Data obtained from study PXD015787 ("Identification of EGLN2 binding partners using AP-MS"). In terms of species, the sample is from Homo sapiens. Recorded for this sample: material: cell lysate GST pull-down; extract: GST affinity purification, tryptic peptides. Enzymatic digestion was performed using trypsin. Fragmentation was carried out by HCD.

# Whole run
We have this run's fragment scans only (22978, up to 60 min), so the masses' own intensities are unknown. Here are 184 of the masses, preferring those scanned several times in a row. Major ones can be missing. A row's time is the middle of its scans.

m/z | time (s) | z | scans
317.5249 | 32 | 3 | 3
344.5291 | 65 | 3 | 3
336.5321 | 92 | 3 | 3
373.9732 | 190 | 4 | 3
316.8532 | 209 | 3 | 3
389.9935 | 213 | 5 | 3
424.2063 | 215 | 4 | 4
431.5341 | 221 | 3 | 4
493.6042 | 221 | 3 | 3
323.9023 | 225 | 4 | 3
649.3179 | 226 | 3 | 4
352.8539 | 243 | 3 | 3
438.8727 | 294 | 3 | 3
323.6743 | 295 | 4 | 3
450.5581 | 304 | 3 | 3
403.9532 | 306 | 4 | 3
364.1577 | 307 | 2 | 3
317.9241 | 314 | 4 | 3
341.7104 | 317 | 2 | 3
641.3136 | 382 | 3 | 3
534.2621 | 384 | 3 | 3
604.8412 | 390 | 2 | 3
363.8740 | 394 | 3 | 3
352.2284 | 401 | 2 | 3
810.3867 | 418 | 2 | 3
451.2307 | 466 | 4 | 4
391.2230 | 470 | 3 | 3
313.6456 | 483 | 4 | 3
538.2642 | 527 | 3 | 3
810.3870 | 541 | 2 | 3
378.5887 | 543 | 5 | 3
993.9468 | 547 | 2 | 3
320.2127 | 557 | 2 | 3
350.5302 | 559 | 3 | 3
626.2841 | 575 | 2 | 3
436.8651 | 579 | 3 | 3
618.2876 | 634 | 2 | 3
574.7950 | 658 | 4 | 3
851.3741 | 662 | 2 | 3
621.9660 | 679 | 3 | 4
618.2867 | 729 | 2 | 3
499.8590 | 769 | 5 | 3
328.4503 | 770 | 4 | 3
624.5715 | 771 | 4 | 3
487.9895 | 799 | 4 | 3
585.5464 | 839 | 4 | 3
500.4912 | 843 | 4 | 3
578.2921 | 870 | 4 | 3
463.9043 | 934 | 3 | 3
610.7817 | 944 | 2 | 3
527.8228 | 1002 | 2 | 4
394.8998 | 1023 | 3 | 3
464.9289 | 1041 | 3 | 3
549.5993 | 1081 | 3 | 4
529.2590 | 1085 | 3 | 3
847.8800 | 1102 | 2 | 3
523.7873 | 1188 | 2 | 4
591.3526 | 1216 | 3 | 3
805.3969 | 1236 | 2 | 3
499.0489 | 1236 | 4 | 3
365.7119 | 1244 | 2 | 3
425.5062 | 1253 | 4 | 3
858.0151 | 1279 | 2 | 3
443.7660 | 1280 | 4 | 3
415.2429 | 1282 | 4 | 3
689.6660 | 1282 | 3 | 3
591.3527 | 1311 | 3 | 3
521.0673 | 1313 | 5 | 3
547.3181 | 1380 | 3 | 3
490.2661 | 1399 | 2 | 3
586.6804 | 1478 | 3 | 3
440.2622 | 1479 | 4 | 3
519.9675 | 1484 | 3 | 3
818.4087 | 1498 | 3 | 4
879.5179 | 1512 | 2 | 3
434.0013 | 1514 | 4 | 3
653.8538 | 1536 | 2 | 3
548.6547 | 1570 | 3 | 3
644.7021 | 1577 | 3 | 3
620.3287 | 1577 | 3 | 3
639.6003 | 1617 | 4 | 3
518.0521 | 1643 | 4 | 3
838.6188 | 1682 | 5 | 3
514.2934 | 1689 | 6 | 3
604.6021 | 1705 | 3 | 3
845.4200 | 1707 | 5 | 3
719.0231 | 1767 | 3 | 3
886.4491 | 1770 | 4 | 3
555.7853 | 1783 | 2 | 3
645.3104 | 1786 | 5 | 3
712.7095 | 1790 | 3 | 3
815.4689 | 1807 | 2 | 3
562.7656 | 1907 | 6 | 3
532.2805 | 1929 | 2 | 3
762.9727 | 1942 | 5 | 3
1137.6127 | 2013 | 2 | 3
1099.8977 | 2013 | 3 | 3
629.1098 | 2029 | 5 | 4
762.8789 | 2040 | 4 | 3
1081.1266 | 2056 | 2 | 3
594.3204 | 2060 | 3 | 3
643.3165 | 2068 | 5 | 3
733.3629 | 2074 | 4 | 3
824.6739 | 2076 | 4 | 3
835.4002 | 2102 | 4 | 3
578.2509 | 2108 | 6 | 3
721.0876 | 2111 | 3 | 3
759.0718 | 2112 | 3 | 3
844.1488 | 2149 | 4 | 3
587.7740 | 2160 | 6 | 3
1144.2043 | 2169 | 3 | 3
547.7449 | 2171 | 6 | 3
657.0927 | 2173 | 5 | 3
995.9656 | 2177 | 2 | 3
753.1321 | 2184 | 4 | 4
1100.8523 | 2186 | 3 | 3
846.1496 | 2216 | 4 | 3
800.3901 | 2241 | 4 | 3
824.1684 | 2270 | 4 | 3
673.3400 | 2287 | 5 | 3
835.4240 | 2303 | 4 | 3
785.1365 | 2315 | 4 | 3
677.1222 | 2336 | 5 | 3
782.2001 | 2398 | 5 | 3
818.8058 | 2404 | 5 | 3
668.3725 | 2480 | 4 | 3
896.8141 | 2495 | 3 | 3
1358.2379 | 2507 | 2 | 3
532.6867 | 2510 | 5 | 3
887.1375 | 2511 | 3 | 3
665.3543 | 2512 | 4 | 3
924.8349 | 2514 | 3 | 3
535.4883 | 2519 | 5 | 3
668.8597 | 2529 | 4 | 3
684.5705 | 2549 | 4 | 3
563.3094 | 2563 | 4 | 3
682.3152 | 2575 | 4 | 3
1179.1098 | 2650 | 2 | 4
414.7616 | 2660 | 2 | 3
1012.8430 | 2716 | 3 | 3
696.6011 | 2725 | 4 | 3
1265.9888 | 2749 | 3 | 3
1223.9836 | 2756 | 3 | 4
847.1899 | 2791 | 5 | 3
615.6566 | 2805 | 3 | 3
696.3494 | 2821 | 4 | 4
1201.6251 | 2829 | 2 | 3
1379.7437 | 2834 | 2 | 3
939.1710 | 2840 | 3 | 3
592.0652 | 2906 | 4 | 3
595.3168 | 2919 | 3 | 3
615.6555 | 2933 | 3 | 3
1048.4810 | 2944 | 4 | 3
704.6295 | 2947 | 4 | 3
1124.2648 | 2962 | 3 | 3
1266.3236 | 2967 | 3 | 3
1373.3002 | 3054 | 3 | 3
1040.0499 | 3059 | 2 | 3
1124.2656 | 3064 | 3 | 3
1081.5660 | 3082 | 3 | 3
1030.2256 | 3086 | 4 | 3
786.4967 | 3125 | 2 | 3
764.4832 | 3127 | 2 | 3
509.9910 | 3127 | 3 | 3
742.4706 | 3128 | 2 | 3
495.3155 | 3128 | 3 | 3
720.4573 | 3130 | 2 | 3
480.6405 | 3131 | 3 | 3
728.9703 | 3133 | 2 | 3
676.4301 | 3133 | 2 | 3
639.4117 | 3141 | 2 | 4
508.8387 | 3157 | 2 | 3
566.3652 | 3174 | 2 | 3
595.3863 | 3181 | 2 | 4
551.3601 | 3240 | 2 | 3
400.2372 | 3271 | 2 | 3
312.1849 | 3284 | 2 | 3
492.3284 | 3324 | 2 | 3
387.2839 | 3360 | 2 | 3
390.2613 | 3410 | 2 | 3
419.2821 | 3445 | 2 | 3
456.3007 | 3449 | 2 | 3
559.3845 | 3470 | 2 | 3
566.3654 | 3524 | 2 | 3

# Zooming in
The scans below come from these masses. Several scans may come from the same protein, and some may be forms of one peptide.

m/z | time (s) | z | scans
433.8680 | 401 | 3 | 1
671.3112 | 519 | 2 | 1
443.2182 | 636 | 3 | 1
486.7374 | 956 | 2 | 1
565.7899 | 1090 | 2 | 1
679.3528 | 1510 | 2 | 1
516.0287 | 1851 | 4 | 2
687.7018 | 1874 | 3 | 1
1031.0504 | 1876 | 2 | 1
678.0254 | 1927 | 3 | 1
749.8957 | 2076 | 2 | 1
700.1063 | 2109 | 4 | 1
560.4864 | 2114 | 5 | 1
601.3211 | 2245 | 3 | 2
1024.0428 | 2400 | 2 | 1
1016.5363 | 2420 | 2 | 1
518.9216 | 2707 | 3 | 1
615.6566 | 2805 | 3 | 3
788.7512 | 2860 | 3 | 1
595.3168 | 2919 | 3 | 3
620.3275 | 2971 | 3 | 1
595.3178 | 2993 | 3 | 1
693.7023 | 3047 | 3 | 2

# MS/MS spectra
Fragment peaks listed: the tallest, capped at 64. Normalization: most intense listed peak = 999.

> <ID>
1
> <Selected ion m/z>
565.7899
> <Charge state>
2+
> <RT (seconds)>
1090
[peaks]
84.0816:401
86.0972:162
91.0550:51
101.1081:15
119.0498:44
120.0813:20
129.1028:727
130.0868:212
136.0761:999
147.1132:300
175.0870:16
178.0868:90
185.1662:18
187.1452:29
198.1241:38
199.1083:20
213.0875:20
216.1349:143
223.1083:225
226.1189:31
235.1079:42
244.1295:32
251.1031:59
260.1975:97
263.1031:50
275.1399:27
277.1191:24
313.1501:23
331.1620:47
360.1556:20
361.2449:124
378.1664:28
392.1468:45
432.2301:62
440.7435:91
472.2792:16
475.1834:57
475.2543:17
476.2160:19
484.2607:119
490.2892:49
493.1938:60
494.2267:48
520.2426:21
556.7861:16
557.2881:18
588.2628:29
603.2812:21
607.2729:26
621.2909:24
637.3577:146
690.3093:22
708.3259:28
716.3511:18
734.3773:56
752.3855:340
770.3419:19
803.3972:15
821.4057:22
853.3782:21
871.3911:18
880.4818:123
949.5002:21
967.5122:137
Peak annotations: 147.1132 (y1) | 260.1975 (y2) | 361.2449 (y3) | 490.2892 (y4) | 637.3577 (y5) | 752.3855 (y6) | 880.4818 (y7) | 440.7435 (y7++) | 967.5122 (y8) | 484.2607 (y8++) | 251.1031 (b2) | 494.2267 (b4) | 770.3419 (b6) | 871.3911 (b7) | 129.1028 (y1-H2O) | 130.0868 (y1-NH3) | 472.2792 (y4-H2O) | 734.3773 (y6-H2O) | 432.2301 (y7-NH3++) | 949.5002 (y8-H2O) | 475.2543 (y8-H2O++) | 476.2160 (b4-H2O) | 853.3782 (b7-H2O) | 223.1083 (a2) | 556.7861 (precursor-H2O++) | 198.1241 (SK-H2O internal) | 216.1349 (SK internal) | 235.1079 (DF-CO internal) | 244.1295 (KD internal) | 263.1031 (DF internal) | 277.1191 (FE internal) | 313.1501 (SKD-H2O internal) | 331.1620 (SKD internal) | 360.1556 (FET-H2O internal) | 378.1664 (FET internal) | 392.1468 (DFE internal) | 493.1938 (DFET internal) | 520.2426 (KDFE internal) | 84.0816 (Imm-K-NH3) | 86.0972 (Imm-L/I) | 101.1081 (Imm-K) | 120.0813 (Imm-F) | 136.0761 (Imm-Y) | 557.2881 (precursor-H2O++ 13C)
Peptide call: YSKDFETLK
Certainty: 99%
Alternative assignments: -
Source protein: Glutathione S-transferase class-mu 26 kDa isozyme (P08515, Schistosoma japonicum)

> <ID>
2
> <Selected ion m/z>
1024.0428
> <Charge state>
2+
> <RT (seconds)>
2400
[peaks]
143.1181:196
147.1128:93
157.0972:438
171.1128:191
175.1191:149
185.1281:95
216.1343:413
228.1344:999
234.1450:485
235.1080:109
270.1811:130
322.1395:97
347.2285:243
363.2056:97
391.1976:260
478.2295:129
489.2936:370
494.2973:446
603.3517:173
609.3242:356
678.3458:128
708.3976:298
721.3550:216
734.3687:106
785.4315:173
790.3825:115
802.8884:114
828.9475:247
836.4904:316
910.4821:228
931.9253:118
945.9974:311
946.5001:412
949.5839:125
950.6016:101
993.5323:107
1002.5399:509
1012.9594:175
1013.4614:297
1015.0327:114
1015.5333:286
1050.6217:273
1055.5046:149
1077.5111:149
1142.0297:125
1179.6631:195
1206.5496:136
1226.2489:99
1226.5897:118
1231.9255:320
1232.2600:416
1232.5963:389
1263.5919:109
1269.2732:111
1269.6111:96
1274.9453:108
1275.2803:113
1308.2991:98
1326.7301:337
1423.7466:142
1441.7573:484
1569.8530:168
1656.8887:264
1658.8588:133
Peak annotations: 147.1128 (y1) | 234.1450 (y2) | 347.2285 (y3) | 494.2973 (y4) | 609.3242 (y5) | 708.3976 (y6) | 836.4904 (y7) | 1050.6217 (y9) | 1179.6631 (y10) | 1326.7301 (y11) | 1441.7573 (y12) | 1569.8530 (y13) | 785.4315 (y13++) | 1656.8887 (y14) | 828.9475 (y14++) | 910.4821 (y15++) | 945.9974 (y16++) | 157.0972 (b1) | 228.1344 (b2) | 391.1976 (b3) | 478.2295 (b4) | 721.3550 (b6) | 216.1343 (y2-H2O) | 1423.7466 (y12-H2O) | 363.2056 (a3) | 1015.0327 (precursor-H2O++) | 1015.5333 (precursor-NH3++) | 235.1080 (AY internal) | 322.1395 (AYS internal) | 946.5001 (y16++ 13C)
Peptide call: (+43.01)-IAYSKDFETLKVDFLSK
Certainty: 90%
Alternative assignments: -
Source protein: Glutathione S-transferase class-mu 26 kDa isozyme (P08515, Schistosoma japonicum)

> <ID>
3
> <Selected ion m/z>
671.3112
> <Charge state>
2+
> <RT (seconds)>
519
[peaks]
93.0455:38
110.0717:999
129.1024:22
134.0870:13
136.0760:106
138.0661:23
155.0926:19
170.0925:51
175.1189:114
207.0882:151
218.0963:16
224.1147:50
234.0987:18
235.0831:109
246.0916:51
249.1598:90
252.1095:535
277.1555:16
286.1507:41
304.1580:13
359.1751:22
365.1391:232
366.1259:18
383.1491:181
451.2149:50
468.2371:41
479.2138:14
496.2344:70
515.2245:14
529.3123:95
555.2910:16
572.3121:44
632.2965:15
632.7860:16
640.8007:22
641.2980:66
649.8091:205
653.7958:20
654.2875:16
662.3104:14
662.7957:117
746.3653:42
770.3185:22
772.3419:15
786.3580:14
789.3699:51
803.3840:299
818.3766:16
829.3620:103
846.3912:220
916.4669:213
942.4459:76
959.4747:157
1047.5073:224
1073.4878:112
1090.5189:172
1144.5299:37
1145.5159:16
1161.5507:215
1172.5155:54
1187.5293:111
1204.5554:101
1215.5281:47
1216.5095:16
Peak annotations: 175.1189 (y1) | 304.1580 (y2) | 572.3121 (y4) | 789.3699 (y6) | 846.3912 (y7) | 959.4747 (y8) | 1090.5189 (y9) | 1204.5554 (y10) | 252.1095 (b2) | 383.1491 (b3) | 496.2344 (b4) | 770.3185 (b7) | 286.1507 (y2-H2O) | 555.2910 (y4-NH3) | 772.3419 (y6-NH3) | 829.3620 (y7-NH3) | 942.4459 (y8-NH3) | 1073.4878 (y9-NH3) | 1187.5293 (y10-NH3) | 234.0987 (b2-H2O) | 235.0831 (b2-NH3) | 365.1391 (b3-H2O) | 366.1259 (b3-NH3) | 479.2138 (b4-NH3) | 224.1147 (a2) | 468.2371 (a4) | 662.3104 (precursor-H2O++) | 662.7957 (precursor-NH3++) | 218.0963 (NM-CO internal) | 246.0916 (NM internal) | 359.1751 (NML internal) | 110.0717 (Imm-H)
Peptide call: HNMLGGC(+57.02)PK(+43.01)ER
Certainty: 85%
Alternative assignments: something else (prob. 15%)
Source protein: Glutathione S-transferase class-mu 26 kDa isozyme (P08515, Schistosoma japonicum)

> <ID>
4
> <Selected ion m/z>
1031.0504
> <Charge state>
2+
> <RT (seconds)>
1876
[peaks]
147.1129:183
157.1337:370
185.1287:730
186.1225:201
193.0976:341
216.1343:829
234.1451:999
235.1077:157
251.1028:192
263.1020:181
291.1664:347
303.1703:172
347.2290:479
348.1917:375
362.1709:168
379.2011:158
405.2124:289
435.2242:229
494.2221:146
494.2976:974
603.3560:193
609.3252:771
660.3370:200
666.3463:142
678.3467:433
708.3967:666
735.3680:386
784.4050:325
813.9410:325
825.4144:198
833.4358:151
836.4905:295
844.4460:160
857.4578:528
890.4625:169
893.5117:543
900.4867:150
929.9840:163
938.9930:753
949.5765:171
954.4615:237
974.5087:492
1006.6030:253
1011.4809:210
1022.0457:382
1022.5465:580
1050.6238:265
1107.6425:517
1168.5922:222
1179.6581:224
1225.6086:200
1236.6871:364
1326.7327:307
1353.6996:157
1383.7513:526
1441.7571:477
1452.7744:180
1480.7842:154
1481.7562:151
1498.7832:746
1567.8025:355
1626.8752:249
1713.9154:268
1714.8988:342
Against scan 2, the neutral mass is about 14.02 Da heavier. The peaks in common include scan 2's y1, y2, y3, y4, y5 and y6.
Peak annotations: 147.1129 (y1) | 234.1451 (y2) | 347.2290 (y3) | 494.2976 (y4) | 609.3252 (y5) | 708.3967 (y6) | 893.5117 (y7) | 1006.6030 (y8) | 1107.6425 (y9) | 1236.6871 (y10) | 1383.7513 (y11) | 1498.7832 (y12) | 1626.8752 (y13) | 813.9410 (y13++) | 1713.9154 (y14) | 857.4578 (y14++) | 938.9930 (y15++) | 974.5087 (y16++) | 185.1287 (b2) | 348.1917 (b3) | 435.2242 (b4) | 678.3467 (b6) | 825.4144 (b7) | 954.4615 (b8) | 1168.5922 (b10) | 1353.6996 (b11) | 1452.7744 (b12) | 1567.8025 (b13) | 784.4050 (b13++) | 216.1343 (y2-H2O) | 1481.7562 (y12-NH3) | 929.9840 (y15-H2O++) | 660.3370 (b6-H2O) | 157.1337 (a2) | 1022.0457 (precursor-H2O++) | 1022.5465 (precursor-NH3++) | 235.1077 (AY internal) | 251.1028 (YS internal) | 263.1020 (DF internal) | 362.1709 (VDF internal) | 379.2011 (YSK internal) | 494.2221 (YSKD internal)
Peptide call: IAYSKDFETLK(+57.02)VDFLSK
Certainty: 55%
Alternative assignments: IAYSKDFE(+57.02)TLKVDFLSK (prob. 20%); something else (prob. 25%)
The doubt is over which residue is modified.
Source protein: Glutathione S-transferase class-mu 26 kDa isozyme (P08515, Schistosoma japonicum), if the peptide is right

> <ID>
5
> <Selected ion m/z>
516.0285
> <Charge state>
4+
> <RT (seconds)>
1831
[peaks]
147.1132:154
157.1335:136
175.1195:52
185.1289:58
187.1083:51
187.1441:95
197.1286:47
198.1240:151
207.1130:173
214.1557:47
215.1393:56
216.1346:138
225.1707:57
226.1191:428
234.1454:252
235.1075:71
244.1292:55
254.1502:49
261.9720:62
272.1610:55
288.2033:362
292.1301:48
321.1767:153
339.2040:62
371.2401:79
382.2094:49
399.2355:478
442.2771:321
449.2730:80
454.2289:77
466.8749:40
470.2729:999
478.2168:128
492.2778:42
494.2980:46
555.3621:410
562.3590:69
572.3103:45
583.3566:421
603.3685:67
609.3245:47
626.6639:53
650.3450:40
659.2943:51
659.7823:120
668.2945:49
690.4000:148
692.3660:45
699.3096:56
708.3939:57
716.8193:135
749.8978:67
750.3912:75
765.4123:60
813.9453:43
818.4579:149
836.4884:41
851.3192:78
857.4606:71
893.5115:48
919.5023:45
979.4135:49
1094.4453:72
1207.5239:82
Peak annotations: 147.1132 (y1) | 234.1454 (y2) | 494.2980 (y4) | 609.3245 (y5) | 708.3939 (y6) | 893.5115 (y7) | 749.8978 (y12++) | 813.9453 (y13++) | 857.4606 (y14++) | 185.1289 (b2) | 216.1346 (y2-H2O) | 157.1335 (a2)
Peptide call: IAYSKDFETLK(+57.02)VDFLSK
Certainty: 15%
Alternative assignments: IAYSKD(+57.02)FETLKVDFLSK (prob. 10%); IAYSKDFE(+57.02)TLKVDFLSK (prob. 5%); something else (prob. 70%)
The doubt is over which residue is modified.
Source protein: Glutathione S-transferase class-mu 26 kDa isozyme (P08515, Schistosoma japonicum), if the peptide is right

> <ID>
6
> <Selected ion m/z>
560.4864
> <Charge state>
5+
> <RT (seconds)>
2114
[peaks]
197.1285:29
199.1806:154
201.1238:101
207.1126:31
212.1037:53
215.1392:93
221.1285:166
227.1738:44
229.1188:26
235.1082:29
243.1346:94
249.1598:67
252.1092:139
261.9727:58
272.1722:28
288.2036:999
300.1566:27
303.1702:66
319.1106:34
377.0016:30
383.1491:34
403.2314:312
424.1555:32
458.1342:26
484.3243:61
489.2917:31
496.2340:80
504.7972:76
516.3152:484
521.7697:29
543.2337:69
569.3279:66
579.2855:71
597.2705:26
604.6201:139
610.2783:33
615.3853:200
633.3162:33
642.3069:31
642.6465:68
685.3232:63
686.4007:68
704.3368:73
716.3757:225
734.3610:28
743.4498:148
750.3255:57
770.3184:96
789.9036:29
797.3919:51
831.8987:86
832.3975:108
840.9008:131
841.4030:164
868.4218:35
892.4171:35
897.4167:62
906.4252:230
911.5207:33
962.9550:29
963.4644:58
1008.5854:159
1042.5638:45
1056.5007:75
Peak annotations: 288.2036 (y2) | 403.2314 (y3) | 516.3152 (y4) | 615.3853 (y5) | 743.4498 (y7) | 252.1092 (b2) | 383.1491 (b3) | 496.2340 (b4) | 610.2783 (b6) | 770.3184 (b7) | 797.3919 (b14++) | 840.9008 (b15++) | 906.4252 (b16++) | 604.6201 (b16+++) | 962.9550 (b17++) | 642.3069 (b17+++) | 685.3232 (b18+++) | 704.3368 (b19+++) | 831.8987 (b15-H2O++) | 832.3975 (b15-NH3++) | 897.4167 (b16-H2O++) | 201.1238 (IS internal) | 215.1392 (EI-CO internal) | 229.1188 (LD internal) | 243.1346 (EI internal) | 300.1566 (LEG internal) | 642.6465 (b17+++ 13C) | 841.4030 (b15++ 13C) | 963.4644 (b17++ 13C)
Peptide call: HNMLGGC(+57.02)PKERAEISMLEGAVLDIR isolated at M+2
Certainty: 99%
Alternative assignments: -
Source protein: Glutathione S-transferase class-mu 26 kDa isozyme (P08515, Schistosoma japonicum)

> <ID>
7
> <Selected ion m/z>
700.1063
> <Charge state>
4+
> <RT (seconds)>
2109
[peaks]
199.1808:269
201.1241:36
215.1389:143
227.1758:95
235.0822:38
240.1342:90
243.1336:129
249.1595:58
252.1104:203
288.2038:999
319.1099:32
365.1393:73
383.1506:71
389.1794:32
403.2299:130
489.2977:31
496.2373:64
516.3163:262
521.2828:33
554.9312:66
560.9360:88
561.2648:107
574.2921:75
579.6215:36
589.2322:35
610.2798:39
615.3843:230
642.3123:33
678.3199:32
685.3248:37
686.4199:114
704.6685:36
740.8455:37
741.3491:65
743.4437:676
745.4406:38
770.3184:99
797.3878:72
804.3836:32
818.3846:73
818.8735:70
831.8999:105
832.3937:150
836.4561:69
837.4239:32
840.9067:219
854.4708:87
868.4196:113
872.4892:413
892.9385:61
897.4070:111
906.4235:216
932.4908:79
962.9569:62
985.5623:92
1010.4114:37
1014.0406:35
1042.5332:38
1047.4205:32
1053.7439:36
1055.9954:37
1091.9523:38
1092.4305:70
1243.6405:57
Peak annotations: 288.2038 (y2) | 403.2299 (y3) | 516.3163 (y4) | 615.3843 (y5) | 686.4199 (y6) | 743.4437 (y7) | 872.4892 (y8) | 985.5623 (y9) | 1014.0406 (y18++) | 252.1104 (b2) | 383.1506 (b3) | 496.2373 (b4) | 610.2798 (b6) | 770.3184 (b7) | 740.8455 (b13++) | 797.3878 (b14++) | 840.9067 (b15++) | 560.9360 (b15+++) | 906.4235 (b16++) | 962.9569 (b17++) | 642.3123 (b17+++) | 685.3248 (b18+++) | 1055.9954 (b19++) | 854.4708 (y8-H2O) | 235.0822 (b2-NH3) | 365.1393 (b3-H2O) | 831.8999 (b15-H2O++) | 832.3937 (b15-NH3++) | 897.4070 (b16-H2O++) | 201.1241 (IS internal) | 215.1389 (EI-CO internal) | 243.1336 (EI internal) | 741.3491 (b13++ 13C)
Peptide call: HNMLGGC(+57.02)PKERAEISMLEGAVLDIR isolated at M+1
Certainty: 99%
Alternative assignments: -
Source protein: Glutathione S-transferase class-mu 26 kDa isozyme (P08515, Schistosoma japonicum)

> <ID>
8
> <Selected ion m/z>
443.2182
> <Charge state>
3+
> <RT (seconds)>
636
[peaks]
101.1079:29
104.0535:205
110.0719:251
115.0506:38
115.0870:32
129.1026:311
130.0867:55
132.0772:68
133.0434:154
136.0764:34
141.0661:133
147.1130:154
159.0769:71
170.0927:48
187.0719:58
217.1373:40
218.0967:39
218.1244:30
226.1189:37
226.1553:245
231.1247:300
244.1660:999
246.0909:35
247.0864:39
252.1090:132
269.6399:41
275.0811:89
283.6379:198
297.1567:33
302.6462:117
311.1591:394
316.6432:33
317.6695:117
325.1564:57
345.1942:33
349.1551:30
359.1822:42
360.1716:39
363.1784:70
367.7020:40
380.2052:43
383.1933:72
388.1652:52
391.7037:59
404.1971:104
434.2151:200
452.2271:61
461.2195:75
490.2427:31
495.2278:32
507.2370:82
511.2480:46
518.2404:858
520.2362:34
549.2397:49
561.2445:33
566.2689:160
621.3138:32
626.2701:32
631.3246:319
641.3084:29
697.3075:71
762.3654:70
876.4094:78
Peak annotations: 147.1130 (y1) | 244.1660 (y2) | 404.1971 (y3) | 461.2195 (y4) | 518.2404 (y5) | 631.3246 (y6) | 762.3654 (y7) | 876.4094 (y8) | 507.2370 (y9++) | 187.0719 (b2) | 452.2271 (b4) | 566.2689 (b5) | 283.6379 (b5++) | 697.3075 (b6) | 349.1551 (b6++) | 434.2151 (b8++) | 129.1026 (y1-H2O) | 130.0867 (y1-NH3) | 226.1553 (y2-H2O) | 297.1567 (b3-H2O) | 549.2397 (b5-NH3) | 159.0769 (a2) | 115.0506 (GG internal) | 218.0967 (NM-CO internal) | 246.0909 (NM internal) | 252.1090 (HN internal) | 275.0811 (GGC(+57.02) internal) | 380.2052 (KHN internal) | 388.1652 (LGGC(+57.02) internal) | 511.2480 (KHNM internal) | 101.1079 (Imm-K) | 104.0535 (Imm-M) | 110.0719 (Imm-H) | 133.0434 (Imm-C(cam))
Peptide call: ADKHNMLGGC(+57.02)PK
Certainty: 90%
Alternative assignments: -
Source protein: Glutathione S-transferase class-mu 26 kDa isozyme (P08515, Schistosoma japonicum)

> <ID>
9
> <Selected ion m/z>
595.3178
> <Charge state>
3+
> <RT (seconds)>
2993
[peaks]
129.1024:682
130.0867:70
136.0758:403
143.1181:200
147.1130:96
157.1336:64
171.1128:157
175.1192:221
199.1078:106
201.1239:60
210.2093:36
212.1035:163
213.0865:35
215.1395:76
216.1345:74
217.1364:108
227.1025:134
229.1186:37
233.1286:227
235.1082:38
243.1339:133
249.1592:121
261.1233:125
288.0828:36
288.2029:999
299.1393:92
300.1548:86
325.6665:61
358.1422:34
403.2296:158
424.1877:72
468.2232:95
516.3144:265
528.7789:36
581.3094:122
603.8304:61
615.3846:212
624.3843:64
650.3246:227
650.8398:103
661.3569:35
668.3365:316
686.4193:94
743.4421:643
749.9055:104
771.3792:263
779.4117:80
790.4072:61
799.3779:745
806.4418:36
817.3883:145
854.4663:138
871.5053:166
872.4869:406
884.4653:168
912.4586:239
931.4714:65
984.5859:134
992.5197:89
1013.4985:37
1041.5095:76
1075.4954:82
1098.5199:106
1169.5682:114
Peak annotations: 175.1192 (y1) | 288.2029 (y2) | 403.2296 (y3) | 516.3144 (y4) | 615.3846 (y5) | 686.4193 (y6) | 743.4421 (y7) | 872.4869 (y8) | 749.9055 (y14++) | 468.2232 (b4) | 581.3094 (b5) | 668.3365 (b6) | 799.3779 (b7) | 912.4586 (b8) | 1041.5095 (b9) | 1098.5199 (b10) | 1169.5682 (b11) | 854.4663 (y8-H2O) | 650.3246 (b6-H2O) | 325.6665 (b6-H2O++) | 771.3792 (a7) | 884.4653 (a8) | 143.1181 (AV-CO internal) | 171.1128 (AV internal) | 201.1239 (IS internal) | 215.1395 (LE-CO internal) | 229.1186 (LD internal) | 243.1339 (LE internal) | 300.1548 (LEG internal)
Peptide call: ERAE(-18.01)ISMLEGAVLDIR
Certainty: 30%
Alternative assignments: ERAEIS(-18.01)MLEGAVLDIR (prob. 30%); E(-18.01)RAEISMLEGAVLDIR (prob. 25%); something else (prob. 15%)
The doubt is over which residue is modified.
Source protein: Glutathione S-transferase class-mu 26 kDa isozyme (P08515, Schistosoma japonicum)

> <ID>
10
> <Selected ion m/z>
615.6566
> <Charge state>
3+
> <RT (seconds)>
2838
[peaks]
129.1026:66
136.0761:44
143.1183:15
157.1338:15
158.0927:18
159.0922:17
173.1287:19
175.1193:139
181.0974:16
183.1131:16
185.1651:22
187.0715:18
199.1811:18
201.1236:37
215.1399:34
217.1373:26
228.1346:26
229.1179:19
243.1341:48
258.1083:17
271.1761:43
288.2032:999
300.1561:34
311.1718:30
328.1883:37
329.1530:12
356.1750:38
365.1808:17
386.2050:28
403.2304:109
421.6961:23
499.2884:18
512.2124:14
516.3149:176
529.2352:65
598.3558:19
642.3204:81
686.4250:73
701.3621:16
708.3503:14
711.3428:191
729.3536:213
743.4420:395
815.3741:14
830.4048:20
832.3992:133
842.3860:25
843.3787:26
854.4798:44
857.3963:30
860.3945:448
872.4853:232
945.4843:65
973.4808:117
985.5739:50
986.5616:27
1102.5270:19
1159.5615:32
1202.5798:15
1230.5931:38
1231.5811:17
Peak annotations: 175.1193 (y1) | 288.2032 (y2) | 403.2304 (y3) | 516.3149 (y4) | 686.4250 (y6) | 743.4420 (y7) | 872.4853 (y8) | 985.5739 (y9) | 529.2352 (b4) | 642.3204 (b5) | 729.3536 (b6) | 365.1808 (b6++) | 860.3945 (b7) | 973.4808 (b8) | 1102.5270 (b9) | 158.0927 (y1-NH3) | 271.1761 (y2-NH3) | 386.2050 (y3-NH3) | 499.2884 (y4-NH3) | 598.3558 (y5-NH3) | 854.4798 (y8-H2O) | 512.2124 (b4-NH3) | 711.3428 (b6-H2O) | 356.1750 (b6-H2O++) | 842.3860 (b7-H2O) | 421.6961 (b7-H2O++) | 701.3621 (a6) | 832.3992 (a7) | 945.4843 (a8) | 173.1287 (IS-CO internal) | 183.1131 (IS-H2O internal) | 187.0715 (EG internal) | 201.1236 (IS internal) | 215.1399 (EI-CO internal) | 228.1346 (GAV internal) | 229.1179 (LD internal) | 243.1341 (EI internal) | 258.1083 (EGA internal) | 300.1561 (LEG internal) | 328.1883 (VLD internal)
Peptide call: (+43.01)-ERAEISMLEGAVLDIR
Certainty: 85%
Alternative assignments: something else (prob. 15%)
Source protein: Glutathione S-transferase class-mu 26 kDa isozyme (P08515, Schistosoma japonicum)

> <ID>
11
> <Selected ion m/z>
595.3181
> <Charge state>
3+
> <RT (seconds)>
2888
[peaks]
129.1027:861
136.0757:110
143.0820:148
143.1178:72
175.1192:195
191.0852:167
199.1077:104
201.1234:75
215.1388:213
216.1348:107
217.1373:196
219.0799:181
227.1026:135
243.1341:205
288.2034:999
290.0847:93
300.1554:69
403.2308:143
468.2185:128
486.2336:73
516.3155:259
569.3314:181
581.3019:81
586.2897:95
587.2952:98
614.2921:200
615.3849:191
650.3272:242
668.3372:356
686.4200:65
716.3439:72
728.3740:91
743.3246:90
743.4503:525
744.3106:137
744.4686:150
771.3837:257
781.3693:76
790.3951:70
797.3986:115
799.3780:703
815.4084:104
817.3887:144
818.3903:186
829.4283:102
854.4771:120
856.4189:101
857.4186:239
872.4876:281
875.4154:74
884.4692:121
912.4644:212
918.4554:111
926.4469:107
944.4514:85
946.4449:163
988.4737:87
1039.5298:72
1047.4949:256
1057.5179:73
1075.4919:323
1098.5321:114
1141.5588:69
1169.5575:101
Compared with scan 10, the neutral mass is about 61.02 Da lighter. Shared peaks include that scan's y1, y2, y3, y4, y6, y7 and y8. Shifted by that mass: scan 10's b6 to 668.3372, b7 to 799.3780, b8 to 912.4644.
Peak annotations: 175.1192 (y1) | 288.2034 (y2) | 403.2308 (y3) | 516.3155 (y4) | 615.3849 (y5) | 686.4200 (y6) | 743.4503 (y7) | 872.4876 (y8) | 486.2336 (b4) | 668.3372 (b6) | 799.3780 (b7) | 912.4644 (b8) | 1098.5321 (b10) | 1169.5575 (b11) | 854.4771 (y8-H2O) | 468.2185 (b4-H2O) | 581.3019 (b5-H2O) | 650.3272 (b6-H2O) | 781.3693 (b7-H2O) | 771.3837 (a7) | 884.4692 (a8) | 215.1388 (EI-CO internal) | 243.1341 (EI internal) | 300.1554 (LEG internal)
Peptide call: ERAEIS(-18.01)MLEGAVLDIR
Certainty: 75%
Alternative assignments: E(-18.01)RAEISMLEGAVLDIR (prob. 5%); ERAE(-18.01)ISMLEGAVLDIR (prob. 5%)
The doubt is over which residue is modified.
Source protein: Glutathione S-transferase class-mu 26 kDa isozyme (P08515, Schistosoma japonicum)

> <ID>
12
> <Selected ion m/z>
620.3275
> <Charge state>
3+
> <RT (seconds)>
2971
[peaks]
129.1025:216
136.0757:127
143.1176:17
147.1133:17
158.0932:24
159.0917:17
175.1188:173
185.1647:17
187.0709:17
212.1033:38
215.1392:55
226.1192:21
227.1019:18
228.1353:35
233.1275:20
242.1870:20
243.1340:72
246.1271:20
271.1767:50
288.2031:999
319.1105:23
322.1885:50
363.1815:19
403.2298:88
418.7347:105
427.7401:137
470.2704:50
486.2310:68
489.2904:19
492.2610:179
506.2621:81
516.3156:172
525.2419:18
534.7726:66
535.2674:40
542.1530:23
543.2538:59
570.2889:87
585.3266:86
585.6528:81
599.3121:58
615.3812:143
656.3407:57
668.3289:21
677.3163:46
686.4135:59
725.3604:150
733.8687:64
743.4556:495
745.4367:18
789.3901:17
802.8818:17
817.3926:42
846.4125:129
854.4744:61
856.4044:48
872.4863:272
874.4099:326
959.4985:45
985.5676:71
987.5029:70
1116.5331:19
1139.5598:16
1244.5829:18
Against scan 10, this peptide measures about 14.01 Da heavier. Recurring here: scan 10's y1, y2, y3, y4, y6, y8 and y9. Shifted by that mass: scan 10's b4 to 543.2538, b5 to 656.3407, b7 to 874.4099, b8 to 987.5029, b9 to 1116.5331.
Peak annotations: 175.1188 (y1) | 288.2031 (y2) | 403.2298 (y3) | 516.3156 (y4) | 615.3812 (y5) | 686.4135 (y6) | 872.4863 (y8) | 985.5676 (y9) | 187.0709 (b1) | 543.2538 (b4) | 656.3407 (b5) | 874.4099 (b7) | 987.5029 (b8) | 1116.5331 (b9) | 1244.5829 (b11) | 158.0932 (y1-NH3) | 271.1767 (y2-NH3) | 854.4744 (y8-H2O) | 427.7401 (y8-H2O++) | 525.2419 (b4-H2O) | 725.3604 (b6-H2O) | 363.1815 (b6-H2O++) | 856.4044 (b7-H2O) | 846.4125 (a7) | 959.4985 (a8) | 215.1392 (EI-CO internal) | 228.1353 (GAV internal) | 243.1340 (EI internal) | 470.2704 (RAEI internal)
Peptide call: (+57.02)-ERAEISMLEGAVLDIR
Certainty: 60%
Alternative assignments: E(+57.02)RAEISMLEGAVLDIR (prob. 15%); ERAE(+57.02)ISMLEGAVLDIR (prob. 5%); something else (prob. 20%)
The doubt is over which residue is modified.
Source protein: Glutathione S-transferase class-mu 26 kDa isozyme (P08515, Schistosoma japonicum)

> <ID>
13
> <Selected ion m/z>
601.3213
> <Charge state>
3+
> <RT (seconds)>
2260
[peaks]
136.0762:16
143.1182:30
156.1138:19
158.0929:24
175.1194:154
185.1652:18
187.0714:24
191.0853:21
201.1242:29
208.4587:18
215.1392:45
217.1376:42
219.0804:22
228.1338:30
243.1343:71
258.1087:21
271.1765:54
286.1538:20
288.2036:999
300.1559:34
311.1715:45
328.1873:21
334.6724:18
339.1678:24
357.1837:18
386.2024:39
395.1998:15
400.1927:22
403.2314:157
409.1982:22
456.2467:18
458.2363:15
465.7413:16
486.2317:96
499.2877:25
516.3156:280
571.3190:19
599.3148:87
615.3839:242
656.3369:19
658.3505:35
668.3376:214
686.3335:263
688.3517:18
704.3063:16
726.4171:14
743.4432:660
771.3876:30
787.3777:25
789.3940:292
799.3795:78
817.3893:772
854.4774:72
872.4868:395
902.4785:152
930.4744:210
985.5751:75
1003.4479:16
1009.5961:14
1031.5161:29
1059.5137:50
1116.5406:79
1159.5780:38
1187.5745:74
Relative to scan 10, this peptide measures about 43.01 Da lighter. The peaks in common include scan 10's y1, y2, y3, y4, y7, y8 and y9. Moved by the same mass: scan 10's b4 to 486.2317, b5 to 599.3148, b7 to 817.3893, b8 to 930.4744, b9 to 1059.5137.
Peak annotations: 175.1194 (y1) | 288.2036 (y2) | 403.2314 (y3) | 516.3156 (y4) | 615.3839 (y5) | 743.4432 (y7) | 872.4868 (y8) | 985.5751 (y9) | 286.1538 (b2) | 486.2317 (b4) | 599.3148 (b5) | 817.3893 (b7) | 409.1982 (b7++) | 930.4744 (b8) | 465.7413 (b8++) | 1059.5137 (b9) | 1116.5406 (b10) | 1187.5745 (b11) | 158.0929 (y1-NH3) | 271.1765 (y2-NH3) | 386.2024 (y3-NH3) | 499.2877 (y4-NH3) | 726.4171 (y7-NH3) | 854.4774 (y8-H2O) | 668.3376 (b6-H2O) | 334.6724 (b6-H2O++) | 799.3795 (b7-H2O) | 400.1927 (b7-H2O++) | 458.2363 (a4) | 571.3190 (a5) | 789.3940 (a7) | 902.4785 (a8) | 1031.5161 (a9) | 1159.5780 (a11) | 187.0714 (EG internal) | 191.0853 (SM-CO internal) | 201.1242 (IS internal) | 215.1392 (EI-CO internal) | 219.0804 (SM internal) | 228.1338 (GAV internal) | 243.1343 (EI internal) | 258.1087 (EGA internal) | 300.1559 (LEG internal) | 328.1873 (VLD internal)
Peptide call: ERAEISMLEGAVLDIR
Certainty: 99%
Alternative assignments: -
Source protein: Glutathione S-transferase class-mu 26 kDa isozyme (P08515, Schistosoma japonicum)

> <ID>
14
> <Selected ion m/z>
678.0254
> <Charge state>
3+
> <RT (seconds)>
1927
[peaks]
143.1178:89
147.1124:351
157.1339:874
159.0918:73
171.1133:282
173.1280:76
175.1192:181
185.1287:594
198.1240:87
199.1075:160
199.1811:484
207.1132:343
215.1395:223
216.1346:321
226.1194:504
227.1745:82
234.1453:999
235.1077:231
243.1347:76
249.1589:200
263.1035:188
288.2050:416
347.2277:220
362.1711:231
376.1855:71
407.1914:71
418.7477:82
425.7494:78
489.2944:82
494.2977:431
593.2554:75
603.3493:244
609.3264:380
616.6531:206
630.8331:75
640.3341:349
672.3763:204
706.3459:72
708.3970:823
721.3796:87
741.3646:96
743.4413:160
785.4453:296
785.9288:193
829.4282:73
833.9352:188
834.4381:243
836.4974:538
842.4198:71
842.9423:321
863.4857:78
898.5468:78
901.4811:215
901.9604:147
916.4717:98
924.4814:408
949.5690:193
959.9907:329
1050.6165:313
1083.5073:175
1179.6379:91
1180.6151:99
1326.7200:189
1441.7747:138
Against scan 2, the neutral mass is about 15.02 Da lighter. The peaks in common include that scan's y4, y5, y6, y7, y9, y11, y12 and y13++. Moved by the same mass: that scan's b6 to 706.3459.
Peak annotations: 147.1124 (y1) | 234.1453 (y2) | 347.2277 (y3) | 494.2977 (y4) | 609.3264 (y5) | 708.3970 (y6) | 836.4974 (y7) | 418.7477 (y7++) | 949.5690 (y8) | 1050.6165 (y9) | 1326.7200 (y11) | 1441.7747 (y12) | 721.3796 (y12++) | 785.4453 (y13++) | 842.9423 (y14++) | 924.4814 (y15++) | 616.6531 (y15+++) | 959.9907 (y16++) | 640.3341 (y16+++) | 185.1287 (b2) | 706.3459 (b6) | 1083.5073 (b9) | 216.1346 (y2-H2O) | 833.9352 (y14-H2O++) | 834.4381 (y14-NH3++) | 157.1339 (a2) | 207.1132 (AY-CO internal) | 215.1395 (TL internal) | 235.1077 (AY internal) | 263.1035 (DF internal) | 362.1711 (VDF internal) | 376.1855 (DFL internal) | 407.1914 (YS(+27.99)K internal)
Peptide call: IAYS(+27.99)KDFETLKVDFLSK
Certainty: 85%
Alternative assignments: something else (prob. 15%)
Source protein: Glutathione S-transferase class-mu 26 kDa isozyme (P08515, Schistosoma japonicum)

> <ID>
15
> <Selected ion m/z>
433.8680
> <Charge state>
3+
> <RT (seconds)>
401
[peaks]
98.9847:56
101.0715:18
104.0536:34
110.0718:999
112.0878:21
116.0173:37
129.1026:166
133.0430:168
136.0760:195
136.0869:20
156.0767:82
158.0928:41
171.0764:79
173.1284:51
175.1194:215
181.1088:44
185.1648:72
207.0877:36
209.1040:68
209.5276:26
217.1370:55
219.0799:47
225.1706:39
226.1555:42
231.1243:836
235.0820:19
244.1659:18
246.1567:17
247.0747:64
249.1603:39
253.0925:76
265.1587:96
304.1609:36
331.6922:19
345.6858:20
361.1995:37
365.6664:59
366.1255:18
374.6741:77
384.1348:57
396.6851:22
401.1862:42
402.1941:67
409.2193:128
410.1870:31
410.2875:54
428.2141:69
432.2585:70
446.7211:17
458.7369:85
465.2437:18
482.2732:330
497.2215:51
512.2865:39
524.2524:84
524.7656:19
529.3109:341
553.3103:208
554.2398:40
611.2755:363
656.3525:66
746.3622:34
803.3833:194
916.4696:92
Peak annotations: 175.1194 (y1) | 304.1609 (y2) | 432.2585 (y3) | 529.3109 (y4) | 265.1587 (y4++) | 746.3622 (y6) | 803.3833 (y7) | 402.1941 (y7++) | 916.4696 (y8) | 458.7369 (y8++) | 524.2524 (y9++) | 253.0925 (b2) | 384.1348 (b3) | 497.2215 (b4) | 554.2398 (b5) | 158.0928 (y1-NH3) | 512.2865 (y4-NH3) | 235.0820 (b2-H2O) | 366.1255 (b3-H2O) | 219.0799 (N(+0.98)M-CO internal) | 226.1555 (PK internal) | 247.0747 (N(+0.98)M internal) | 104.0536 (Imm-M) | 110.0718 (Imm-H) | 112.0878 (Imm-R-NH3) | 133.0430 (Imm-C(cam))
Peptide call: HN(+0.98)MLGGC(+57.02)PKER
Certainty: 98%
Alternative assignments: -
Source protein: Glutathione S-transferase class-mu 26 kDa isozyme (P08515, Schistosoma japonicum)

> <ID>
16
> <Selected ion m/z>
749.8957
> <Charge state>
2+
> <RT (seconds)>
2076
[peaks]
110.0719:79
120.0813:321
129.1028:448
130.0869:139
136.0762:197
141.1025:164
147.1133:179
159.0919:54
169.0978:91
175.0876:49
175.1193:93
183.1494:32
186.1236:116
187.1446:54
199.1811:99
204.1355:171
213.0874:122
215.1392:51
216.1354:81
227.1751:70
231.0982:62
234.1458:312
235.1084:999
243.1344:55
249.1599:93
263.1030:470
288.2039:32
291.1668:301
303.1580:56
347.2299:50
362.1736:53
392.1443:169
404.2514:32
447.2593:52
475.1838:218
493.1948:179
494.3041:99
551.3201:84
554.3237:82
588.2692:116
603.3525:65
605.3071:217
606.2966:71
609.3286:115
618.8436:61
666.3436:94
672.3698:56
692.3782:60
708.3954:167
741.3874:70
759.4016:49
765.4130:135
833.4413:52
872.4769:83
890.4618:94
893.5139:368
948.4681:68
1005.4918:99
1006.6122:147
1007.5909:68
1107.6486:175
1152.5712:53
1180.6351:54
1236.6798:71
Compared with scan 14, the neutral mass is about 533.28 Da lighter. Shared peaks include that scan's y1, y2, y3, y4, y5 and y6.
Peak annotations: 147.1133 (y1) | 234.1458 (y2) | 347.2299 (y3) | 494.3041 (y4) | 609.3286 (y5) | 708.3954 (y6) | 893.5139 (y7) | 447.2593 (y7++) | 1006.6122 (y8) | 1107.6486 (y9) | 554.3237 (y9++) | 1236.6798 (y10) | 618.8436 (y10++) | 692.3782 (y11++) | 263.1030 (b2) | 392.1443 (b3) | 493.1948 (b4) | 890.4618 (b7) | 1005.4918 (b8) | 1152.5712 (b9) | 129.1028 (y1-H2O) | 130.0869 (y1-NH3) | 216.1354 (y2-H2O) | 475.1838 (b4-H2O) | 588.2692 (b5-H2O) | 235.1084 (a2) | 741.3874 (precursor-NH3++) | 187.1446 (TL-CO internal) | 213.0874 (ET-H2O internal) | 215.1392 (TL internal) | 231.0982 (ET internal) | 362.1736 (VDF internal) | 120.0813 (Imm-F)
Peptide call: DFETLK(+57.02)VDFLSK
Certainty: 55%
Alternative assignments: DFETLKVD(+57.02)FLSK (prob. 15%); something else (prob. 30%)
The doubt is over which residue is modified.
Source protein: Glutathione S-transferase class-mu 26 kDa isozyme (P08515, Schistosoma japonicum), if the peptide is right

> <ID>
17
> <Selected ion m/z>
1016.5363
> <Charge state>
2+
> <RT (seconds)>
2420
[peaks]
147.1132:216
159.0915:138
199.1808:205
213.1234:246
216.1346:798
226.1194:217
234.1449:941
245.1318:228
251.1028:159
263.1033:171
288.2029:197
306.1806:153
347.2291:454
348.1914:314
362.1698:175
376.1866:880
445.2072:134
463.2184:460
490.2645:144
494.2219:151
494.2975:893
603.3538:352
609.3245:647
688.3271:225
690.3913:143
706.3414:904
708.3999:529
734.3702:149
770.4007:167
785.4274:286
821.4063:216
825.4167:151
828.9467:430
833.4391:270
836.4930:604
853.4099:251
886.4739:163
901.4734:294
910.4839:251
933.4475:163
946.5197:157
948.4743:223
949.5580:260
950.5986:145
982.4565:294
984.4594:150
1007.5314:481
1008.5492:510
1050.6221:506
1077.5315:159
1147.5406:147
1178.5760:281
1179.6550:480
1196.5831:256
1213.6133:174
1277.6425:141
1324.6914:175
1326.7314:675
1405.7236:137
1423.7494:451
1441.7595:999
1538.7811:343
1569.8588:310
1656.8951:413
Same neutral mass as scan 14, at another charge, but 8 min later. A modification may sit on another residue here, which would move the fragments between the two sites. Recurring here: that scan's y4, y5, y6, y7, y9, y11, y12 and y13++.
Peak annotations: 147.1132 (y1) | 234.1449 (y2) | 347.2291 (y3) | 494.2975 (y4) | 609.3245 (y5) | 708.3999 (y6) | 836.4930 (y7) | 1050.6221 (y9) | 1179.6550 (y10) | 1326.7314 (y11) | 1441.7595 (y12) | 1569.8588 (y13) | 785.4274 (y13++) | 1656.8951 (y14) | 828.9467 (y14++) | 910.4839 (y15++) | 213.1234 (b2) | 376.1866 (b3) | 463.2184 (b4) | 706.3414 (b6) | 853.4099 (b7) | 982.4565 (b8) | 1196.5831 (b10) | 1324.6914 (b11) | 1423.7494 (b12) | 1538.7811 (b13) | 216.1346 (y2-H2O) | 901.4734 (y15-H2O++) | 445.2072 (b4-H2O) | 688.3271 (b6-H2O) | 1178.5760 (b10-H2O) | 348.1914 (a3) | 825.4167 (a7) | 1007.5314 (precursor-H2O++) | 251.1028 (YS internal) | 263.1033 (DF internal) | 362.1698 (VDF internal) | 490.2645 (KVDF internal) | 494.2219 (YSKD internal)
Peptide call: (+27.99)-IAYSKDFETLKVDFLSK
Certainty: 90%
Alternative assignments: -
Source protein: Glutathione S-transferase class-mu 26 kDa isozyme (P08515, Schistosoma japonicum)

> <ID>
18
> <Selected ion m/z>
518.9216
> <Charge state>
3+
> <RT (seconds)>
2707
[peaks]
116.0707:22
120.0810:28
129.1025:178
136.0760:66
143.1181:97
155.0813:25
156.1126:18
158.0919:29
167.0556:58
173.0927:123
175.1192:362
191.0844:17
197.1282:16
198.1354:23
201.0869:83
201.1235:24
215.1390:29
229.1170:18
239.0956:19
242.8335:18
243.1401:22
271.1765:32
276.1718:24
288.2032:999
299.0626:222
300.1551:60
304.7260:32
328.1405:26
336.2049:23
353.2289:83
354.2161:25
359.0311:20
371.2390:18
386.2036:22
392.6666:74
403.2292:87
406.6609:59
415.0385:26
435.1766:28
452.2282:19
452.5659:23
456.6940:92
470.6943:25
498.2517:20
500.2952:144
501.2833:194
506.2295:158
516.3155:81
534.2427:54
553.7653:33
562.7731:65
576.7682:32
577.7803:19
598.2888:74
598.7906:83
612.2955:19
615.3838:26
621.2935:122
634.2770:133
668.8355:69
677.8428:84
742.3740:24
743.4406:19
Compared with scan 13, this peptide measures about 247.20 Da lighter. Recurring here: that scan's y1, y2, y3, y4, y5 and y7.
Peak annotations: 175.1192 (y1) | 288.2032 (y2) | 403.2292 (y3) | 516.3155 (y4) | 615.3838 (y5) | 743.4406 (y7) | 577.7803 (y10++) | 621.2935 (y11++) | 677.8428 (y12++) | 452.2282 (y12+++) | 201.0869 (b2) | 158.0919 (y1-NH3) | 271.1765 (y2-NH3) | 386.2036 (y3-NH3) | 612.2955 (y11-H2O++) | 668.8355 (y12-H2O++) | 173.0927 (a2) | 201.1235 (IS internal) | 229.1170 (LD internal) | 452.5659 (y12+++ 13C)
Peptide call: AEISMLEGAVLDIR, carrying a calcium ion in place of two protons (+37.947 Da) at an undetermined site
Certainty: 90%
Alternative assignments: -
Source protein: Glutathione S-transferase class-mu 26 kDa isozyme (P08515, Schistosoma japonicum)

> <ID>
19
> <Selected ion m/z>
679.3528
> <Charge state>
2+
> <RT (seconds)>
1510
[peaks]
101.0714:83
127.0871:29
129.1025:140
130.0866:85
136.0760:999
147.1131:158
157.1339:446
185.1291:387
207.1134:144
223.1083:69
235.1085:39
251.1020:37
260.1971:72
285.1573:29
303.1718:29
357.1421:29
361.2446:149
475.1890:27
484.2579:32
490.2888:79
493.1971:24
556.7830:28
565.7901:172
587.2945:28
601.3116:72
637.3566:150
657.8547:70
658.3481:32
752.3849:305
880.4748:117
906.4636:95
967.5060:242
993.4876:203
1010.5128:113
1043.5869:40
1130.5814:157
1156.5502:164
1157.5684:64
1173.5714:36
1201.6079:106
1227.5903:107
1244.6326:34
Peak annotations: no ion series assigned
Peptide call: not identified

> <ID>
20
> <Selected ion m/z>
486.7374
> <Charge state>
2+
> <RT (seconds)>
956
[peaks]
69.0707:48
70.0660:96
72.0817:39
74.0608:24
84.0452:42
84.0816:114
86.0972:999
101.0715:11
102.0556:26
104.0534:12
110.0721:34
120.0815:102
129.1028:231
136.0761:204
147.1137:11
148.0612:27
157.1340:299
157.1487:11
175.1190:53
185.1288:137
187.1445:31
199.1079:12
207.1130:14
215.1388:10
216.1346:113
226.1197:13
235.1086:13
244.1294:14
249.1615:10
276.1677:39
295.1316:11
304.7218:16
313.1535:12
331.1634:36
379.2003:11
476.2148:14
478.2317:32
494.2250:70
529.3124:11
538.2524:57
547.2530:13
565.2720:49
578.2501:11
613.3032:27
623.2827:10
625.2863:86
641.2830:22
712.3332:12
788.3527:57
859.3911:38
Peak annotations: 148.0612 (y1) | 295.1316 (y2) | 538.2524 (y4) | 625.2863 (y5) | 788.3527 (y6) | 859.3911 (y7) | 185.1288 (b2) | 331.1634 (b6-NH3++) | 157.1340 (a2) | 478.2317 (precursor-NH3++) | 207.1130 (AY-CO internal) | 216.1346 (SK internal) | 235.1086 (AY internal) | 244.1294 (KD internal) | 379.2003 (YSK internal) | 494.2250 (YSKD internal) | 84.0452 (Imm-E-H2O) | 84.0816 (Imm-K-NH3) | 86.0972 (Imm-L/I) | 102.0556 (Imm-E) | 120.0815 (Imm-F) | 136.0761 (Imm-Y)
Peptide call: IAYSKDFE
Certainty: 99%
Alternative assignments: -
Source protein: Glutathione S-transferase class-mu 26 kDa isozyme (P08515, Schistosoma japonicum)

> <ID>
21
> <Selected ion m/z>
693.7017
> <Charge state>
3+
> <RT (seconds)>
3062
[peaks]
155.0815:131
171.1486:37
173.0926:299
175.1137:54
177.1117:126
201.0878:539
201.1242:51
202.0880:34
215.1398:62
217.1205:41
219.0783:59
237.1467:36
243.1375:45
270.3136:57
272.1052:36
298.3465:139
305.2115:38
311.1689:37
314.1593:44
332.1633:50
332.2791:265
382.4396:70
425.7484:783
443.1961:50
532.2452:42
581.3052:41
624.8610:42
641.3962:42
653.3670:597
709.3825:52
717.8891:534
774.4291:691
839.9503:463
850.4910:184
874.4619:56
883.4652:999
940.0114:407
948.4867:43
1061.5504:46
Against scan 18, the neutral mass is about 524.34 Da heavier. Recurring here: scan 18's b2. Moved by the same mass, divided by the ion's charge: scan 18's y10++ to 839.9503 (y15++ here), y11++ to 883.4652 (y16++ here), y12++ to 940.0114 (y17++ here).
Peak annotations: 581.3052 (y5) | 850.4910 (y7) | 425.7484 (y7++) | 624.8610 (y11++) | 653.3670 (y12++) | 717.8891 (y13++) | 774.4291 (y14++) | 839.9503 (y15++) | 883.4652 (y16++) | 940.0114 (y17++) | 201.0878 (b2) | 532.2452 (b5) | 948.4867 (y8-NH3) | 709.3825 (y13-NH3++) | 874.4619 (y16-H2O++) | 173.0926 (a2) | 201.1242 (IS internal) | 219.0783 (SM internal) | 332.1633 (ISM internal)
Peptide call: AEISMLEGAVLDIRYGVSR
Certainty: 99%
Alternative assignments: -
Source protein: Glutathione S-transferase class-mu 26 kDa isozyme (P08515, Schistosoma japonicum)

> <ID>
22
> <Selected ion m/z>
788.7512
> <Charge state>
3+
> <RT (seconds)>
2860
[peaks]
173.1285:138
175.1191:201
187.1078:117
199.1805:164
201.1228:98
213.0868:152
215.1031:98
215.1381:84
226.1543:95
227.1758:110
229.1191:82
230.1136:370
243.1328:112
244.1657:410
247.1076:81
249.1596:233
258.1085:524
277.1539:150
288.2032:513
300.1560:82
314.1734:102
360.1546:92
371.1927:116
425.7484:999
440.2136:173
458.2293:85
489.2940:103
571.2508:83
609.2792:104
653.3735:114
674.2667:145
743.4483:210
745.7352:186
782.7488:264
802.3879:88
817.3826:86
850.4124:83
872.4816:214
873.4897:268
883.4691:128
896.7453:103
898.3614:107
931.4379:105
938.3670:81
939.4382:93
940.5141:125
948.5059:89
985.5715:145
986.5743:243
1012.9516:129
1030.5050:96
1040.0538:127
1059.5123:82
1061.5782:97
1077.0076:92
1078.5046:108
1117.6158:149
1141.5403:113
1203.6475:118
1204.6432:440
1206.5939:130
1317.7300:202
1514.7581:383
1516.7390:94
Against scan 21, the neutral mass is about 285.15 Da heavier. The peaks in common include that scan's y7++, y12++ and y16++. Moved by the same mass: that scan's b5 to 817.3826 (b7 here).
Peak annotations: 175.1191 (y1) | 425.7484 (y7++) | 653.3735 (y12++) | 883.4691 (y16++) | 1040.0538 (y19++) | 745.7352 (y20+++) | 300.1560 (b5++) | 817.3826 (b7) | 1059.5123 (b9) | 1514.7581 (b14) | 948.5059 (y8-NH3) | 1061.5782 (y9-NH3) | 782.7488 (precursor-H2O+++) | 258.1085 (EGA internal) | 314.1734 (AEI internal) | 371.1927 (LEGA internal)
Peptide call: ERAEISMLEGAVLDIRYGVSR
Certainty: 90%
Alternative assignments: -
Source protein: Glutathione S-transferase class-mu 26 kDa isozyme (P08515, Schistosoma japonicum)

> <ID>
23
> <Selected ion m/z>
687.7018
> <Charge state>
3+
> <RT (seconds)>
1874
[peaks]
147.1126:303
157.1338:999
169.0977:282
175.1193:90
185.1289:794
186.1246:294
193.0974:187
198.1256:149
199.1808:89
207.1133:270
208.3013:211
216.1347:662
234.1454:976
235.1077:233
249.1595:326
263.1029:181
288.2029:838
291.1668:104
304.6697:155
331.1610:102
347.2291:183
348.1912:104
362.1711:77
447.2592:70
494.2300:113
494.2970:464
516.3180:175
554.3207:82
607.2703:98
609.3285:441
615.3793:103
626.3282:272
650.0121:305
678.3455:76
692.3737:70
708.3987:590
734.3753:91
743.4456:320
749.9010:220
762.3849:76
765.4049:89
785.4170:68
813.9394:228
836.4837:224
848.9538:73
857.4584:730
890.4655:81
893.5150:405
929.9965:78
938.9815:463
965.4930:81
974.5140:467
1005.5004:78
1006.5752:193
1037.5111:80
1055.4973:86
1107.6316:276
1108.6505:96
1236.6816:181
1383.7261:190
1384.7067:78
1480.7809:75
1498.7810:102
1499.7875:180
Relative to scan 2, the neutral mass is about 14.01 Da heavier. Shared peaks include scan 2's y1, y2, y3, y4, y5 and y6.
Peak annotations: 147.1126 (y1) | 234.1454 (y2) | 347.2291 (y3) | 494.2970 (y4) | 609.3285 (y5) | 708.3987 (y6) | 893.5150 (y7) | 447.2592 (y7++) | 1006.5752 (y8) | 1107.6316 (y9) | 554.3207 (y9++) | 1236.6816 (y10) | 1383.7261 (y11) | 692.3737 (y11++) | 1498.7810 (y12) | 749.9010 (y12++) | 813.9394 (y13++) | 857.4584 (y14++) | 938.9815 (y15++) | 626.3282 (y15+++) | 974.5140 (y16++) | 185.1289 (b2) | 348.1912 (b3) | 678.3455 (b6) | 1055.4973 (b9) | 216.1347 (y2-H2O) | 1480.7809 (y12-H2O) | 848.9538 (y14-NH3++) | 929.9965 (y15-H2O++) | 965.4930 (y16-H2O++) | 331.1610 (b6-NH3++) | 1037.5111 (b9-H2O) | 157.1338 (a2) | 207.1133 (AY-CO internal) | 235.1077 (AY internal) | 263.1029 (DF internal) | 362.1711 (VDF internal) | 1499.7875 (y12 13C)
Peptide call: IAYSKDFETLK(+57.02)VDFLSK
Certainty: 75%
Alternative assignments: something else (prob. 25%)
Source protein: Glutathione S-transferase class-mu 26 kDa isozyme (P08515, Schistosoma japonicum), if the peptide is right

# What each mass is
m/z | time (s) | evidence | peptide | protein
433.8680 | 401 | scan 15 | HN(+0.98)MLGGC(+57.02)PKER | Glutathione S-transferase class-mu 26 kDa isozyme (P08515)
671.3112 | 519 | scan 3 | HNMLGGC(+57.02)PK(+43.01)ER | Glutathione S-transferase class-mu 26 kDa isozyme (P08515)
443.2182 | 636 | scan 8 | ADKHNMLGGC(+57.02)PK | Glutathione S-transferase class-mu 26 kDa isozyme (P08515)
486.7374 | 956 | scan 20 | IAYSKDFE | Glutathione S-transferase class-mu 26 kDa isozyme (P08515)
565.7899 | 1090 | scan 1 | YSKDFETLK | Glutathione S-transferase class-mu 26 kDa isozyme (P08515)
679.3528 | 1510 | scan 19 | no label | -
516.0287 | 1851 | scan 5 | IAYSKDFETLK(+57.02)VDFLSK (only a guess) | Glutathione S-transferase class-mu 26 kDa isozyme (P08515), if the peptide is right
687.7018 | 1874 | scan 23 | IAYSKDFETLK(+57.02)VDFLSK (uncertain) | Glutathione S-transferase class-mu 26 kDa isozyme (P08515), if the peptide is right
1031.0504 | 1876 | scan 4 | IAYSKDFETLK(+57.02)VDFLSK (uncertain) | Glutathione S-transferase class-mu 26 kDa isozyme (P08515), if the peptide is right
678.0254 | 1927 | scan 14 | IAYS(+27.99)KDFETLKVDFLSK | Glutathione S-transferase class-mu 26 kDa isozyme (P08515)
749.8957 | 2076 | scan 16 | DFETLK(+57.02)VDFLSK (uncertain) | Glutathione S-transferase class-mu 26 kDa isozyme (P08515), if the peptide is right
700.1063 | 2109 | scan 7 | HNMLGGC(+57.02)PKERAEISMLEGAVLDIR isolated at M+1 | Glutathione S-transferase class-mu 26 kDa isozyme (P08515)
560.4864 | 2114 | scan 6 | HNMLGGC(+57.02)PKERAEISMLEGAVLDIR isolated at M+2 | Glutathione S-transferase class-mu 26 kDa isozyme (P08515)
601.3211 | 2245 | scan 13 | ERAEISMLEGAVLDIR | Glutathione S-transferase class-mu 26 kDa isozyme (P08515)
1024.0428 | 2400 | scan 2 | (+43.01)-IAYSKDFETLKVDFLSK | Glutathione S-transferase class-mu 26 kDa isozyme (P08515)
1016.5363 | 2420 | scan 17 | (+27.99)-IAYSKDFETLKVDFLSK | Glutathione S-transferase class-mu 26 kDa isozyme (P08515)
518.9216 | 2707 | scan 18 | AEISMLEGAVLDIR plus a calcium ion in place of two protons (+37.947 Da), site not determined | Glutathione S-transferase class-mu 26 kDa isozyme (P08515)
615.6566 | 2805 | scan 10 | (+43.01)-ERAEISMLEGAVLDIR | Glutathione S-transferase class-mu 26 kDa isozyme (P08515)
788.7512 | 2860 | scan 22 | ERAEISMLEGAVLDIRYGVSR | Glutathione S-transferase class-mu 26 kDa isozyme (P08515)
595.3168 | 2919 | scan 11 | ERAEIS(-18.01)MLEGAVLDIR (site uncertain) | Glutathione S-transferase class-mu 26 kDa isozyme (P08515)
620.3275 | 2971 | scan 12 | (+57.02)-ERAEISMLEGAVLDIR (site uncertain) | Glutathione S-transferase class-mu 26 kDa isozyme (P08515)
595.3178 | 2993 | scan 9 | ERAE(-18.01)ISMLEGAVLDIR (site uncertain) | Glutathione S-transferase class-mu 26 kDa isozyme (P08515)
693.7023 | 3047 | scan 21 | AEISMLEGAVLDIRYGVSR | Glutathione S-transferase class-mu 26 kDa isozyme (P08515)

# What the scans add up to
- Scans 1, 2, 3, 6, 7, 8, 9, 10, 11, 12, 13, 14, 15, 17, 18, 20, 21 and 22: 10 peptides of Glutathione S-transferase class-mu 26 kDa isozyme (P08515, Schistosoma japonicum). These scans cover residues 76-125 of its 218 residues. Scans 4, 5, 16 and 23 may belong here too.